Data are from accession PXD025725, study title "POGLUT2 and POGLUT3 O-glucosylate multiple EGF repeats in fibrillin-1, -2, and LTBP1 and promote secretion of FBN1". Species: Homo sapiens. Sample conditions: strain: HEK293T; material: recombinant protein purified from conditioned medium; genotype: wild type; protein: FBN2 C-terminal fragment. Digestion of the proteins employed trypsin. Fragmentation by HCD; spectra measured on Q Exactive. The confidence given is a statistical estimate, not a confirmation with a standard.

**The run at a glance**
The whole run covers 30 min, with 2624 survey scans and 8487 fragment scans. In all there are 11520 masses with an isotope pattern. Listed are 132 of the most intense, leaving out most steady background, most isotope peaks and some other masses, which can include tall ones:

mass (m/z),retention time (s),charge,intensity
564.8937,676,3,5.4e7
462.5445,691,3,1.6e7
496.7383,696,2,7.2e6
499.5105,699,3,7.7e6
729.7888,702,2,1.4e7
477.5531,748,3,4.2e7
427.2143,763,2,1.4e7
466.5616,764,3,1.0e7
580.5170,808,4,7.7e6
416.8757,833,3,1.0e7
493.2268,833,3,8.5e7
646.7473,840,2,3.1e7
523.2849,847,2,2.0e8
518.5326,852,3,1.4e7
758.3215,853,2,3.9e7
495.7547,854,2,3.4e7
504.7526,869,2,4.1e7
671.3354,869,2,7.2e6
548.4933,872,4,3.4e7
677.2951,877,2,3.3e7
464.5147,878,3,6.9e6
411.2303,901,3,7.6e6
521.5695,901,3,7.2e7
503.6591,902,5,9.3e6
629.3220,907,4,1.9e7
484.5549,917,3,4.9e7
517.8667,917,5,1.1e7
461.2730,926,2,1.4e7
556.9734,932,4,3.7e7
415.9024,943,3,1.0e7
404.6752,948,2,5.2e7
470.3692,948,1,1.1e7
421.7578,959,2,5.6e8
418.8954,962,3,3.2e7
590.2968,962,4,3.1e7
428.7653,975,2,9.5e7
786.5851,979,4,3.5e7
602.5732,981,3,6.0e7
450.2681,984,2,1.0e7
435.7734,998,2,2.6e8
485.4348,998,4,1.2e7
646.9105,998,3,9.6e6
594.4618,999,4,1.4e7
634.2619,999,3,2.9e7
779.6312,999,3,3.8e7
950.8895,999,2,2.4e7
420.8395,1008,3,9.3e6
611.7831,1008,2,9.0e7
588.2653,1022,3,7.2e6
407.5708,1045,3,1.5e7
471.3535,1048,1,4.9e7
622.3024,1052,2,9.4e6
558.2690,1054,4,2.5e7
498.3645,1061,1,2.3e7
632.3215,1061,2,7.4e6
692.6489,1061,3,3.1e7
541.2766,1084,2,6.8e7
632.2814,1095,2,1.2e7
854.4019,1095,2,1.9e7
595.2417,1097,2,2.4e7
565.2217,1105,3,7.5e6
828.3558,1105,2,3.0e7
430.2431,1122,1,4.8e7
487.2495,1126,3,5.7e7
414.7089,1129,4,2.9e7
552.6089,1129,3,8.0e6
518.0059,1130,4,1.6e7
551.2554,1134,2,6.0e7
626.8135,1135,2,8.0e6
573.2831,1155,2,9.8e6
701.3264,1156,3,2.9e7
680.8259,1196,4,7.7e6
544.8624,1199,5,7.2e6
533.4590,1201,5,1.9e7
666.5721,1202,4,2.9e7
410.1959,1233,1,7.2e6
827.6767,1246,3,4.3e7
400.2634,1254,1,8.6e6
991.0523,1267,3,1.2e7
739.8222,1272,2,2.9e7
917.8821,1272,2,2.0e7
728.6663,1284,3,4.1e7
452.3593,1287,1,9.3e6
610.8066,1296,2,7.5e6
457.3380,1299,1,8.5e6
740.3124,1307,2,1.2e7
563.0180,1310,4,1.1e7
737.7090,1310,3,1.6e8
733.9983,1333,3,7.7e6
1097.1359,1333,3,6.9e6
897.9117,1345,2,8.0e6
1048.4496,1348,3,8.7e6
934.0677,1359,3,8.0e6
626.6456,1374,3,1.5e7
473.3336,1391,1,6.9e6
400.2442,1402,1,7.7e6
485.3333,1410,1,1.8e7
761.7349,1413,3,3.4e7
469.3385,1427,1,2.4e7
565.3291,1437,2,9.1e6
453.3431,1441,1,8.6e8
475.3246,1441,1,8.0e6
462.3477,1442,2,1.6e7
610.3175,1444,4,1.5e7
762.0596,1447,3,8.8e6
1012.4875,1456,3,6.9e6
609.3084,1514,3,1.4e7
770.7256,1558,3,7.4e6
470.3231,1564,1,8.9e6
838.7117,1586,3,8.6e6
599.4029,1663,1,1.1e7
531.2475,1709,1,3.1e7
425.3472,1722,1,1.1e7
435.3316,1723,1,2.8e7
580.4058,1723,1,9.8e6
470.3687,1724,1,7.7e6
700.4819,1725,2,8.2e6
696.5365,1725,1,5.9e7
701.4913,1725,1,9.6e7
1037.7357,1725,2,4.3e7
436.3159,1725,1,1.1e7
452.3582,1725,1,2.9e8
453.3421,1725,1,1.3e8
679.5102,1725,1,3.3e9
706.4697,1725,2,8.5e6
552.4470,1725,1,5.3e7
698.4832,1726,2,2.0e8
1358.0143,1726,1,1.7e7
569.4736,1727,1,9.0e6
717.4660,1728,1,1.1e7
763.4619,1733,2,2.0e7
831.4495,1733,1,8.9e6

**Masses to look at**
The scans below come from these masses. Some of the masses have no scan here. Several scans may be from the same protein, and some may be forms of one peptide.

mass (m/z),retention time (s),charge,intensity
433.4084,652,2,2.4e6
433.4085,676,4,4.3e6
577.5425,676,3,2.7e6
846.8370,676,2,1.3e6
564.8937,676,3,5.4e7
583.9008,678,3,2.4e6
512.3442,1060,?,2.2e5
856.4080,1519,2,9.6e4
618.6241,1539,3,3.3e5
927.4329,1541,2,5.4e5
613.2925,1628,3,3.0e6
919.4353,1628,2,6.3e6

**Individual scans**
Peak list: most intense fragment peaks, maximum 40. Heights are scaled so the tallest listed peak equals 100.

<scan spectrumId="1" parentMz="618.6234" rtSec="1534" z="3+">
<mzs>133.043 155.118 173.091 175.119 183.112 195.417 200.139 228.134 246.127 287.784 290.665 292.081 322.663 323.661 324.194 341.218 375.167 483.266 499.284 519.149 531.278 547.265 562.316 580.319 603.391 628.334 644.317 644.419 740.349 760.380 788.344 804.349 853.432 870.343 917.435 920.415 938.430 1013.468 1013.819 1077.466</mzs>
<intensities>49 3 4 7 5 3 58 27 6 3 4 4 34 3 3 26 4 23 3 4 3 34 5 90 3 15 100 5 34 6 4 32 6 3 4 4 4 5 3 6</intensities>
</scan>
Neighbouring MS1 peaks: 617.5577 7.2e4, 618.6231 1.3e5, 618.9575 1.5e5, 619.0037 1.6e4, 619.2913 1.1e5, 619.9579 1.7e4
Proposed peptide: NLIGTFMC(+57.02)IC(+57.02)PPGM(+15.99)AR
How sure: 0.95
Next best: n/a
From: Fibrillin-2 (FBN2, P35556)
Ion assignments:
m/z 133.043: imm(C(cam))
m/z 175.119: y1
m/z 200.139: a2
m/z 228.134: b2
m/z 290.665: y6-CH4SO^2
m/z 322.663: y6^2
m/z 324.194: b3-NH3
m/z 341.218: b3
m/z 483.266: y5-CH4SO
m/z 499.284: b5
m/z 547.265: y5
m/z 580.319: y6-CH4SO
m/z 644.317: y6
m/z 740.349: y7-CH4SO
m/z 804.349: y7
m/z 853.432: y8-CH4SO
m/z 917.435: y8
m/z 1013.468: y9-CH4SO
m/z 1077.466: y9

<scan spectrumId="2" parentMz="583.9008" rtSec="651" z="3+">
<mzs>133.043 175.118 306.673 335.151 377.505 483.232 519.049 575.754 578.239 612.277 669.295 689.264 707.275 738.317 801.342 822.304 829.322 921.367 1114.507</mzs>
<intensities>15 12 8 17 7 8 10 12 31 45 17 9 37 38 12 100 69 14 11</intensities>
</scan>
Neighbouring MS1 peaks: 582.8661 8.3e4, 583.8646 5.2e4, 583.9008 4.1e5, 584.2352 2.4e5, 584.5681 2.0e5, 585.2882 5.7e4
Proposed peptide: (+57.02)-RPDGEGC(+57.02)VDENEC(+57.02)R
How sure: 0.70
Next best: n/a
From: Fibrillin-2 (FBN2, P35556), if the peptide is right
Ion assignments:
m/z 133.043: imm(C(cam))
m/z 175.118: y1
m/z 335.151: y2
m/z 483.232: b4
m/z 578.239: y4
m/z 612.277: b5
m/z 669.295: b6
m/z 689.264: y5-H2O
m/z 707.275: y5
m/z 822.304: y6
m/z 829.322: b7
m/z 921.367: y7

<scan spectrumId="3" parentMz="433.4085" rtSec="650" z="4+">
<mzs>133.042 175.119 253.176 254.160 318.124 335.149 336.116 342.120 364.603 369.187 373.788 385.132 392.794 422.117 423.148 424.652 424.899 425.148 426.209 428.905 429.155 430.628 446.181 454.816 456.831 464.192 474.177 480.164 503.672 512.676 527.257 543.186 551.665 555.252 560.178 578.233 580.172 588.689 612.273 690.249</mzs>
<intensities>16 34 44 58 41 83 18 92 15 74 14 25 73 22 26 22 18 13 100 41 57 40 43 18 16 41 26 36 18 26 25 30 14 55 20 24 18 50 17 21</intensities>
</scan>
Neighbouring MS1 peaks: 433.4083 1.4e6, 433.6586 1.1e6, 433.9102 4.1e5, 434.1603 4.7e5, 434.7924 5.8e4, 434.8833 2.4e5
Proposed peptide: RPDGEGC(+57.02)VDENEC(+57.02)R, carrying a calcium ion in place of two protons (+37.947 Da) at an undetermined site
How sure: 0.90
Next best: n/a
From: Fibrillin-2 (FBN2, P35556)
Ion assignments:
m/z 133.042: imm(C(cam))
m/z 175.119: y1
m/z 254.160: b2
m/z 318.124: y2-NH3
m/z 335.149: y2
m/z 369.187: b3
m/z 422.117: y6-NH3^2
m/z 426.209: b4
m/z 428.905: precursor-H2O^4
m/z 429.155: precursor-NH3^4
m/z 430.628: y6^2
m/z 446.181: y3-H2O
m/z 464.192: y3
m/z 480.164: y7^2
m/z 503.672: b9-H2O^2
m/z 512.676: b9^2
m/z 527.257: a5
m/z 551.665: y8-NH3^2
m/z 555.252: b5
m/z 560.178: y8^2
m/z 578.233: y4
m/z 580.172: y9-NH3^2
m/z 588.689: y9^2
m/z 612.273: b6
m/z 690.249: y5-NH3

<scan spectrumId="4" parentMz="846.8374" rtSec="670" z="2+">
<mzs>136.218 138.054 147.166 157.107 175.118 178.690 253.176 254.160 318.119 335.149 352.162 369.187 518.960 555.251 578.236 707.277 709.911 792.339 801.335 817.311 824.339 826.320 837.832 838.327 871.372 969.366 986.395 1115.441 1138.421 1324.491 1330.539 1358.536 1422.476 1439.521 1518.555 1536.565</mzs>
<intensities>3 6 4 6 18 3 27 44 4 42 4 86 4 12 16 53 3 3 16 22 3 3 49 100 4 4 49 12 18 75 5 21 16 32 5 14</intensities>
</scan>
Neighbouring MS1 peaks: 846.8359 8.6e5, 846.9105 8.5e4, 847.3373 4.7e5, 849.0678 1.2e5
Relative to scan 3, this peptide measures about 37.94 Da lighter. Recurring here: that scan's b2, b3, b5, y1, y2 and y4.
Proposed peptide: RPDGEGC(+57.02)VDENEC(+57.02)R
How sure: 0.99
Next best: n/a
From: Fibrillin-2 (FBN2, P35556)
Ion assignments:
m/z 157.107: y1-H2O
m/z 175.118: y1
m/z 254.160: b2
m/z 318.119: y2-NH3
m/z 335.149: y2
m/z 352.162: b3-NH3
m/z 369.187: b3
m/z 555.251: b5
m/z 578.236: y4
m/z 707.277: y5
m/z 837.832: precursor-H2O^2
m/z 838.327: precursor-NH3^2
m/z 871.372: b8
m/z 969.366: b9-NH3
m/z 986.395: b9
m/z 1115.441: b10
m/z 1138.421: y9
m/z 1324.491: y11
m/z 1330.539: a12
m/z 1358.536: b12
m/z 1422.476: y12-NH3
m/z 1439.521: y12
m/z 1518.555: b13
m/z 1536.565: y13

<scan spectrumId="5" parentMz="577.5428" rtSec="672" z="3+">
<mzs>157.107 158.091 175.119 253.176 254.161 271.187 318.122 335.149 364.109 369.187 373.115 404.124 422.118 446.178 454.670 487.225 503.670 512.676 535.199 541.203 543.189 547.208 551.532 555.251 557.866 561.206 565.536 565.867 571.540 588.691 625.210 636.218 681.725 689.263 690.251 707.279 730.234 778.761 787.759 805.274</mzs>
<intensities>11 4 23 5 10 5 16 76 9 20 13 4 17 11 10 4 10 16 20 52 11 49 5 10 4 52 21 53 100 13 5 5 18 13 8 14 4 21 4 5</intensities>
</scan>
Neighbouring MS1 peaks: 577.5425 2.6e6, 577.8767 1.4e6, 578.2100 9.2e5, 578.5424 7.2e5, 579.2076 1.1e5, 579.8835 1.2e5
Same neutral mass as scan 3, at another charge and at about the same time. The peaks in common include that scan's b2, b3, b5, b9^2, y1, y2 and y9^2.
Proposed peptide: RPDGEGC(+57.02)VDENEC(+57.02)R plus a calcium ion in place of two protons (+37.947 Da), site not determined
How sure: 0.90
Next best: n/a
From: Fibrillin-2 (FBN2, P35556)
Ion assignments:
m/z 157.107: y1-H2O
m/z 158.091: y1-NH3
m/z 175.119: y1
m/z 254.161: b2
m/z 318.122: y2-NH3
m/z 335.149: y2
m/z 369.187: b3
m/z 404.124: internal NEC(+57.02)
m/z 422.118: y6-NH3^2
m/z 446.178: y3-H2O
m/z 503.670: b9-H2O^2
m/z 512.676: b9^2
m/z 555.251: b5
m/z 561.206: y4-NH3
m/z 571.540: precursor-H2O^3
m/z 588.691: y9^2
m/z 625.210: b11-H2O^2
m/z 681.725: y11^2
m/z 689.263: y5-H2O
m/z 690.251: y5-NH3
m/z 707.279: y5
m/z 730.234: y12-H2O^2
m/z 778.761: b13^2
m/z 787.759: y13^2

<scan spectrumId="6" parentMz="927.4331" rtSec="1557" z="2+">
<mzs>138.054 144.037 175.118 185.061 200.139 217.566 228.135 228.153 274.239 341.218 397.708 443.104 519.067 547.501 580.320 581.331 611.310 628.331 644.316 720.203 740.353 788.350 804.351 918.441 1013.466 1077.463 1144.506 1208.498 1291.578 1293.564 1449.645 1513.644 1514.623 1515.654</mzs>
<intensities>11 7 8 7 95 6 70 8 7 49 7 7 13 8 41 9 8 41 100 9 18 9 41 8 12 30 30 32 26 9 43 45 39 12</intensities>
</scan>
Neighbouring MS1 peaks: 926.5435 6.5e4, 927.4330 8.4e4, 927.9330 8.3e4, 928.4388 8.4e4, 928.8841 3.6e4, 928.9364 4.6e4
Same neutral mass as scan 1, at another charge and at about the same time. The peaks in common include scan 1's b2, b3, y1, y6, y7 and y9.
Proposed peptide: NLIGTFMC(+57.02)IC(+57.02)PPGM(+15.99)AR
How sure: 0.85
Next best: n/a
From: Fibrillin-2 (FBN2, P35556)
Ion assignments:
m/z 175.118: y1
m/z 200.139: a2
m/z 228.135: b2
m/z 341.218: b3
m/z 580.320: y6-CH4SO
m/z 644.316: y6
m/z 740.353: y7-CH4SO
m/z 804.351: y7
m/z 918.441: precursor-H2O^2
m/z 1013.466: y9-CH4SO
m/z 1077.463: y9
m/z 1144.506: y10-CH4SO
m/z 1208.498: y10
m/z 1291.578: y11-CH4SO
m/z 1449.645: y13-CH4SO
m/z 1513.644: y13

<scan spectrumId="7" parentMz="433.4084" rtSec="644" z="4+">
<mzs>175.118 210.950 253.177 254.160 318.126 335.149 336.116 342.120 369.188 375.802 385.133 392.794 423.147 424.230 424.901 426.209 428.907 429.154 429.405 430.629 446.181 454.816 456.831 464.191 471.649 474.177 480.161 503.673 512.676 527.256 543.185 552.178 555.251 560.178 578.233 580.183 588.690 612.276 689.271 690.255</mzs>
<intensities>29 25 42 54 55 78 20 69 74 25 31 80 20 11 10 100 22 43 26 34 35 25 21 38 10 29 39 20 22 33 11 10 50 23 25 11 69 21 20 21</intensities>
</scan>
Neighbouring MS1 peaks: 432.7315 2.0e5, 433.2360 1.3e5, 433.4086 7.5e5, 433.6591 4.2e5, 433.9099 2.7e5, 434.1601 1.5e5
Same precursor as scan 3 and at about the same time. A modification may sit on another residue here, which would move the fragments between the two sites. The peaks in common include that scan's y1, y2, y3, y4, y6^2, y7^2, y8^2 and y9^2.
Proposed peptide: RPDGEGC(+57.02)VDENEC(+57.02)R, carrying a calcium ion in place of two protons (+37.947 Da) at an undetermined site
How sure: 0.90
Next best: n/a
From: Fibrillin-2 (FBN2, P35556)
Ion assignments:
m/z 175.118: y1
m/z 254.160: b2
m/z 318.126: y2-NH3
m/z 335.149: y2
m/z 369.188: b3
m/z 426.209: b4
m/z 428.907: precursor-H2O^4
m/z 429.154: precursor-NH3^4
m/z 429.405: precursor-NH3^4 13C
m/z 430.629: y6^2
m/z 446.181: y3-H2O
m/z 464.191: y3
m/z 471.649: y7-NH3^2
m/z 480.161: y7^2
m/z 527.256: a5
m/z 555.251: b5
m/z 560.178: y8^2
m/z 578.233: y4
m/z 588.690: y9^2
m/z 612.276: b6

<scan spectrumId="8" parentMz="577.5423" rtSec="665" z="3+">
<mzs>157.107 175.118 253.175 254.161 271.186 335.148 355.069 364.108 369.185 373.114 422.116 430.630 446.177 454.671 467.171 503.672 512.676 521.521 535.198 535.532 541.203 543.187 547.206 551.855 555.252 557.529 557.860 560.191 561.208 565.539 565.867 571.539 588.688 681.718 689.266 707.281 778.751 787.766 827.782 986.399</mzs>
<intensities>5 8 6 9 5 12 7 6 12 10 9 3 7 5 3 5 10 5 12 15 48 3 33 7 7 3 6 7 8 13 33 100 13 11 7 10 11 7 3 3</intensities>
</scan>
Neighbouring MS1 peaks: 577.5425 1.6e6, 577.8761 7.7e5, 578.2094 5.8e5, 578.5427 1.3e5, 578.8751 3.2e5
Same neutral mass as scan 3, in a different charge state and at about the same time. Recurring here: scan 3's b2, b3, b5, b9^2, y1, y2, y6^2 and y9^2.
Proposed peptide: RPDGEGC(+57.02)VDENEC(+57.02)R and a calcium ion in place of two protons (+37.947 Da), position not fixed by the fragments
How sure: 0.90
Next best: n/a
From: Fibrillin-2 (FBN2, P35556)
Ion assignments:
m/z 157.107: y1-H2O
m/z 175.118: y1
m/z 254.161: b2
m/z 335.148: y2
m/z 369.185: b3
m/z 422.116: y6-NH3^2
m/z 430.630: y6^2
m/z 446.177: y3-H2O
m/z 503.672: b9-H2O^2
m/z 512.676: b9^2
m/z 555.252: b5
m/z 561.208: y4-NH3
m/z 571.539: precursor-H2O^3
m/z 588.688: y9^2
m/z 681.718: y11^2
m/z 689.266: y5-H2O
m/z 707.281: y5
m/z 778.751: b13^2
m/z 787.766: y13^2

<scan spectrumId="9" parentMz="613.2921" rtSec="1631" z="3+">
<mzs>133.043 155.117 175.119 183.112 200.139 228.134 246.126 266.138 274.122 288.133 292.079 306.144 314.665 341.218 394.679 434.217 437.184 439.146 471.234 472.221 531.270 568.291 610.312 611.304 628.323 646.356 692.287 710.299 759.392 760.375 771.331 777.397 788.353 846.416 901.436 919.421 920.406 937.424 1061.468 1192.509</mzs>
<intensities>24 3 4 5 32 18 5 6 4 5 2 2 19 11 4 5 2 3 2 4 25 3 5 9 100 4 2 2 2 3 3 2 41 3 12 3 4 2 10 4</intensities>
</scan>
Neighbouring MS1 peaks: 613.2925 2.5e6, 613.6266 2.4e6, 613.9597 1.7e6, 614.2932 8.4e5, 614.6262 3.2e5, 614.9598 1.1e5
Against scan 1, this peptide measures about 15.99 Da lighter. Recurring here: scan 1's b2, b3 and y1. Shifted by that mass, divided by the ion's charge: scan 1's y5 to 531.270, y6 to 628.323, y6^2 to 314.665, y7 to 788.353, y8 to 901.436.
Proposed peptide: NLIGTFMC(+57.02)IC(+57.02)PPGMAR
How sure: 0.99
Next best: n/a
From: Fibrillin-2 (FBN2, P35556)
Ion assignments:
m/z 133.043: imm(C(cam))
m/z 175.119: y1
m/z 200.139: a2
m/z 228.134: b2
m/z 246.126: internal C(+57.02)I-CO
m/z 266.138: y5^2
m/z 274.122: internal C(+57.02)I
m/z 288.133: internal GTF-H2O
m/z 292.079: internal MC(+57.02)
m/z 306.144: internal GTF
m/z 314.665: y6^2
m/z 341.218: b3
m/z 394.679: y7^2
m/z 434.217: y4
m/z 437.184: internal GTFM
m/z 439.146: internal FMC(+57.02)
m/z 531.270: y5
m/z 628.323: y6
m/z 646.356: b6
m/z 759.392: b7-H2O
m/z 760.375: b7-NH3
m/z 771.331: y7-NH3
m/z 777.397: b7
m/z 788.353: y7
m/z 901.436: y8
m/z 919.421: b8-H2O
m/z 920.406: b8-NH3
m/z 937.424: b8
m/z 1061.468: y9
m/z 1192.509: y10

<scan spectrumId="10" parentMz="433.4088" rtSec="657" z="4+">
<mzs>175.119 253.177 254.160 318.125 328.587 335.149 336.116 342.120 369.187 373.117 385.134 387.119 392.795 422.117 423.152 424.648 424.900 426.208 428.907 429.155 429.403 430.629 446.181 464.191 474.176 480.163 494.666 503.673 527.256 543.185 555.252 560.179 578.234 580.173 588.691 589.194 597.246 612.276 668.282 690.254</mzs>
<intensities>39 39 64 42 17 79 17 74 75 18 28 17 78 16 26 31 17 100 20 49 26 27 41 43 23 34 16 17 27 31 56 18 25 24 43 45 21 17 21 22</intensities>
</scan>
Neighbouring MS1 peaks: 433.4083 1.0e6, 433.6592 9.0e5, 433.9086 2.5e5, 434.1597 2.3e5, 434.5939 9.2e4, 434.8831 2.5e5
The same neutral mass as scan 5, at another charge and at about the same time. Shared peaks include scan 5's b2, b3, b5, y1, y2 and y9^2.
Proposed peptide: RPDGEGC(+57.02)VDENEC(+57.02)R plus a calcium ion in place of two protons (+37.947 Da), site not determined
How sure: 0.90
Next best: n/a
From: Fibrillin-2 (FBN2, P35556)
Ion assignments:
m/z 175.119: y1
m/z 254.160: b2
m/z 318.125: y2-NH3
m/z 335.149: y2
m/z 369.187: b3
m/z 422.117: y6-NH3^2
m/z 426.208: b4
m/z 428.907: precursor-H2O^4
m/z 429.155: precursor-NH3^4
m/z 429.403: precursor-NH3^4 13C
m/z 430.629: y6^2
m/z 446.181: y3-H2O
m/z 464.191: y3
m/z 480.163: y7^2
m/z 503.673: b9-H2O^2
m/z 527.256: a5
m/z 555.252: b5
m/z 560.179: y8^2
m/z 578.234: y4
m/z 580.173: y9-NH3^2
m/z 588.691: y9^2
m/z 589.194: y9^2 13C
m/z 612.276: b6
m/z 690.254: y5-NH3

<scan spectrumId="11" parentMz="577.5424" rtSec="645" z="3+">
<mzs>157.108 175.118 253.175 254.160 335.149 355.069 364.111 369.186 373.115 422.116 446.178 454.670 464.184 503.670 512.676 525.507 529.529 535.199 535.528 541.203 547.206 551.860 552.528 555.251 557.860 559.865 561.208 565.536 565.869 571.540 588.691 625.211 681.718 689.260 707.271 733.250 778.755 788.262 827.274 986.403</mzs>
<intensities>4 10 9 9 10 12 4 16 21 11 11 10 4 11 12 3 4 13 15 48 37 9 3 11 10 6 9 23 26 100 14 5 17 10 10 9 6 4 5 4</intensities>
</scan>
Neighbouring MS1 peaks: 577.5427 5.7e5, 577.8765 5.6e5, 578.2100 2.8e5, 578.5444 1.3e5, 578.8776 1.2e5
Proposed peptide: not identified

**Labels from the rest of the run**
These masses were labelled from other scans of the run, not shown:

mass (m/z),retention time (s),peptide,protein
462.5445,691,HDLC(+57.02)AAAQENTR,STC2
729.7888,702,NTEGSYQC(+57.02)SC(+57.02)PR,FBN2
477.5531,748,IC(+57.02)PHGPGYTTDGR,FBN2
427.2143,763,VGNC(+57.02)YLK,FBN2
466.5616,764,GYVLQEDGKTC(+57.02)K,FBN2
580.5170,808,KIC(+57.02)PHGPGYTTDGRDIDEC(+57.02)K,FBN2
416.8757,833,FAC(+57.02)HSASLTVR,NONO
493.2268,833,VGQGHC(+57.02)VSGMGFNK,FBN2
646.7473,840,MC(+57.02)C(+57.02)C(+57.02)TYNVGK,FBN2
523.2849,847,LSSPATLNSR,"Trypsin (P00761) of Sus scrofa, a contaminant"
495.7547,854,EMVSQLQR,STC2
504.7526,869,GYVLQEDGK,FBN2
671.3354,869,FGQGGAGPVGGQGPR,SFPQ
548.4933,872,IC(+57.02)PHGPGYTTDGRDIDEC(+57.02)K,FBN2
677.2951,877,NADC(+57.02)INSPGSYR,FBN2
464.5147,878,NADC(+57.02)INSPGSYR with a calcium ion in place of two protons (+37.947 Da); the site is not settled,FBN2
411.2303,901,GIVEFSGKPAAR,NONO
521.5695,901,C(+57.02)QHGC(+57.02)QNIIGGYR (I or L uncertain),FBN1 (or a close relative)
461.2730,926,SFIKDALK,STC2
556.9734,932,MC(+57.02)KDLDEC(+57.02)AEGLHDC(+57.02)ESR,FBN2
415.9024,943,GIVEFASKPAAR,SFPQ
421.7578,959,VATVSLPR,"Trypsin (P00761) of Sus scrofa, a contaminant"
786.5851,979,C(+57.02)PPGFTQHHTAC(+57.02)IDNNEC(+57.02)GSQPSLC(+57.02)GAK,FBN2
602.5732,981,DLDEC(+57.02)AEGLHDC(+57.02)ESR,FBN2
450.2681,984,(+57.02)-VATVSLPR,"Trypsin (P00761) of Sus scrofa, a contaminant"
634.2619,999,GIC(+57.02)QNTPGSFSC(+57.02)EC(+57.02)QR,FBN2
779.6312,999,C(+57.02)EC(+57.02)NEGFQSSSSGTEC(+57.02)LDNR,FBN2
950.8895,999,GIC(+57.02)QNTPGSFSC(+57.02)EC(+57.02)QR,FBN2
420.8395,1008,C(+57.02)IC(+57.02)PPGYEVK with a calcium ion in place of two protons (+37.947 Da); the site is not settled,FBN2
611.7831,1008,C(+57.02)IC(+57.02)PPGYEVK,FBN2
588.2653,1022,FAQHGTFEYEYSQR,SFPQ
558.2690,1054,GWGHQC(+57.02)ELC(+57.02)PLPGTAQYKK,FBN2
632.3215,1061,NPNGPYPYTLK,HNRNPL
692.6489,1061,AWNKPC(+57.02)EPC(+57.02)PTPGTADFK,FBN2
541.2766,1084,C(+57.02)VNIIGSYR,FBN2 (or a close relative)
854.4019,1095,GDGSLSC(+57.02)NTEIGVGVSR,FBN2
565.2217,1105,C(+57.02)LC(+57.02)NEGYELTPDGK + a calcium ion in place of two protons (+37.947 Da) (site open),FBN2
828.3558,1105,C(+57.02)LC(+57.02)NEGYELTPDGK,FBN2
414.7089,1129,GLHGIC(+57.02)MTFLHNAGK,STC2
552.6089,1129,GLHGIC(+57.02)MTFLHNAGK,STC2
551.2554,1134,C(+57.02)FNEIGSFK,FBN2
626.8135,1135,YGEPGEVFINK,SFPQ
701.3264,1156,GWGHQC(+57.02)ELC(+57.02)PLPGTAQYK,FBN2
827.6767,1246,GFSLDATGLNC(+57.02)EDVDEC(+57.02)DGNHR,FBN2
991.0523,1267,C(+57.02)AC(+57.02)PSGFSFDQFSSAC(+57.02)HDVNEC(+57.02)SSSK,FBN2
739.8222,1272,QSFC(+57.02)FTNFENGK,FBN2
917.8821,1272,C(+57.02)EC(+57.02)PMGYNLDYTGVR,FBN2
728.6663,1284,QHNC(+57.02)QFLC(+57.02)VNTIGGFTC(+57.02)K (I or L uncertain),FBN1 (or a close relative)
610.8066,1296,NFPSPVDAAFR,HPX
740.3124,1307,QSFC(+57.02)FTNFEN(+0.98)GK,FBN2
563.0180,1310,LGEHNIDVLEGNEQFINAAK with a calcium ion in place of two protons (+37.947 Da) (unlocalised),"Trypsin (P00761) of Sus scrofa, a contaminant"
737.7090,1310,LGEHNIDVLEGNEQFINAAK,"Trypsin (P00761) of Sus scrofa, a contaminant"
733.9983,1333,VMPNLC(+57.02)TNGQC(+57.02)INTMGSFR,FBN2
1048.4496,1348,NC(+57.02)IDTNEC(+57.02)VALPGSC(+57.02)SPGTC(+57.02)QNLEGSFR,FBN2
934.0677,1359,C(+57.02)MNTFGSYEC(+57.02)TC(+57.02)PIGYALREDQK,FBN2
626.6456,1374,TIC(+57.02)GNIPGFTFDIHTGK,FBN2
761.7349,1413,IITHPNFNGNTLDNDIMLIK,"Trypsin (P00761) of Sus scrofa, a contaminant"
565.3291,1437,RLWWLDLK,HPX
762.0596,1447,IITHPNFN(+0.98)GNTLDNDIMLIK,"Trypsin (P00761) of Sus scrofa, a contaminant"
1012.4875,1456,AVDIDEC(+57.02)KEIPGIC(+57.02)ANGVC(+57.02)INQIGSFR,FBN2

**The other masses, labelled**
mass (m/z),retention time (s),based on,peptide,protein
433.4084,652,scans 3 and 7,"RPDGEGC(+57.02)VDENEC(+57.02)R, carrying a calcium ion in place of two protons (+37.947 Da) at an undetermined site",FBN2
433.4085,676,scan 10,"RPDGEGC(+57.02)VDENEC(+57.02)R and a calcium ion in place of two protons (+37.947 Da), position not fixed by the fragments",FBN2
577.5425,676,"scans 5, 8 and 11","RPDGEGC(+57.02)VDENEC(+57.02)R and a calcium ion in place of two protons (+37.947 Da), position not fixed by the fragments",FBN2
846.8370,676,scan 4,RPDGEGC(+57.02)VDENEC(+57.02)R,FBN2
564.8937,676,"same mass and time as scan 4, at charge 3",RPDGEGC(+57.02)VDENEC(+57.02)R,FBN2
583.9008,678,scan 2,(+57.02)-RPDGEGC(+57.02)VDENEC(+57.02)R (uncertain),"FBN2, if the peptide is right"
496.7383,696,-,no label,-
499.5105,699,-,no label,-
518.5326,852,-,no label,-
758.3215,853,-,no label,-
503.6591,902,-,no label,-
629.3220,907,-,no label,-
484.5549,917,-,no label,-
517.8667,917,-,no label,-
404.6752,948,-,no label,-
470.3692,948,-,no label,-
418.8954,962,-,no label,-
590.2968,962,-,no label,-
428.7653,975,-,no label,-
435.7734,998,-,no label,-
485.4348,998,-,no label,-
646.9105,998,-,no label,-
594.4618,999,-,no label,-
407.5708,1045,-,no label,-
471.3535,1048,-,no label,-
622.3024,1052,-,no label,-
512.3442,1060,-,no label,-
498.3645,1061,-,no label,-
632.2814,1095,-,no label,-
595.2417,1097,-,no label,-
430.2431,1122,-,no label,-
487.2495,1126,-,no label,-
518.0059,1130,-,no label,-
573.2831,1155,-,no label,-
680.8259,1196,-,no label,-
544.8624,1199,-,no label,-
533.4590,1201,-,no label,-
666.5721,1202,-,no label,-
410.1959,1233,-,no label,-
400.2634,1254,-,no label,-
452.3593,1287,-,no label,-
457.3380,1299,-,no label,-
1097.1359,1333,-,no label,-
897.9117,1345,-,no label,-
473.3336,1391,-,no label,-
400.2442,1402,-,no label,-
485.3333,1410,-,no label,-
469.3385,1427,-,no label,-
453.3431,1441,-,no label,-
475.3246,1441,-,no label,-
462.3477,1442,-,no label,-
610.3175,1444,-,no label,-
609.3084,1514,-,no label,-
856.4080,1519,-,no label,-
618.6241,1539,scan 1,NLIGTFMC(+57.02)IC(+57.02)PPGM(+15.99)AR,FBN2
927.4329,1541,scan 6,NLIGTFMC(+57.02)IC(+57.02)PPGM(+15.99)AR,FBN2
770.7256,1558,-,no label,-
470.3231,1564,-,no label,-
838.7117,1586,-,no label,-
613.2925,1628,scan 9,NLIGTFMC(+57.02)IC(+57.02)PPGMAR,FBN2
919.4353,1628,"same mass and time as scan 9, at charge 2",NLIGTFMC(+57.02)IC(+57.02)PPGMAR,FBN2
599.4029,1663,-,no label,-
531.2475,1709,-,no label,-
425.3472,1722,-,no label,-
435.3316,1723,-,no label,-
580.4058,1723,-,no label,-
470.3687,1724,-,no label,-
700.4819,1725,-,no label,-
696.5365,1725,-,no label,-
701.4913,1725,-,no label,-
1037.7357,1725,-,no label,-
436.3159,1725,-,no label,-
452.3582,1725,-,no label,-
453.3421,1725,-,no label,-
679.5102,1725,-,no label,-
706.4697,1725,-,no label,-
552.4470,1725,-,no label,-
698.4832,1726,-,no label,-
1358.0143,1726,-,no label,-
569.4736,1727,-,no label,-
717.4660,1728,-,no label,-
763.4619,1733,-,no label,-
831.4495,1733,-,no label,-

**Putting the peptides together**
- Scans 1, 3, 4, 5, 6, 7, 8, 9 and 10: 2 peptides of Fibrillin-2 (FBN2, P35556). These scans cover residues 2314-2343 of its 2912 residues. Scan 2 may belong here too.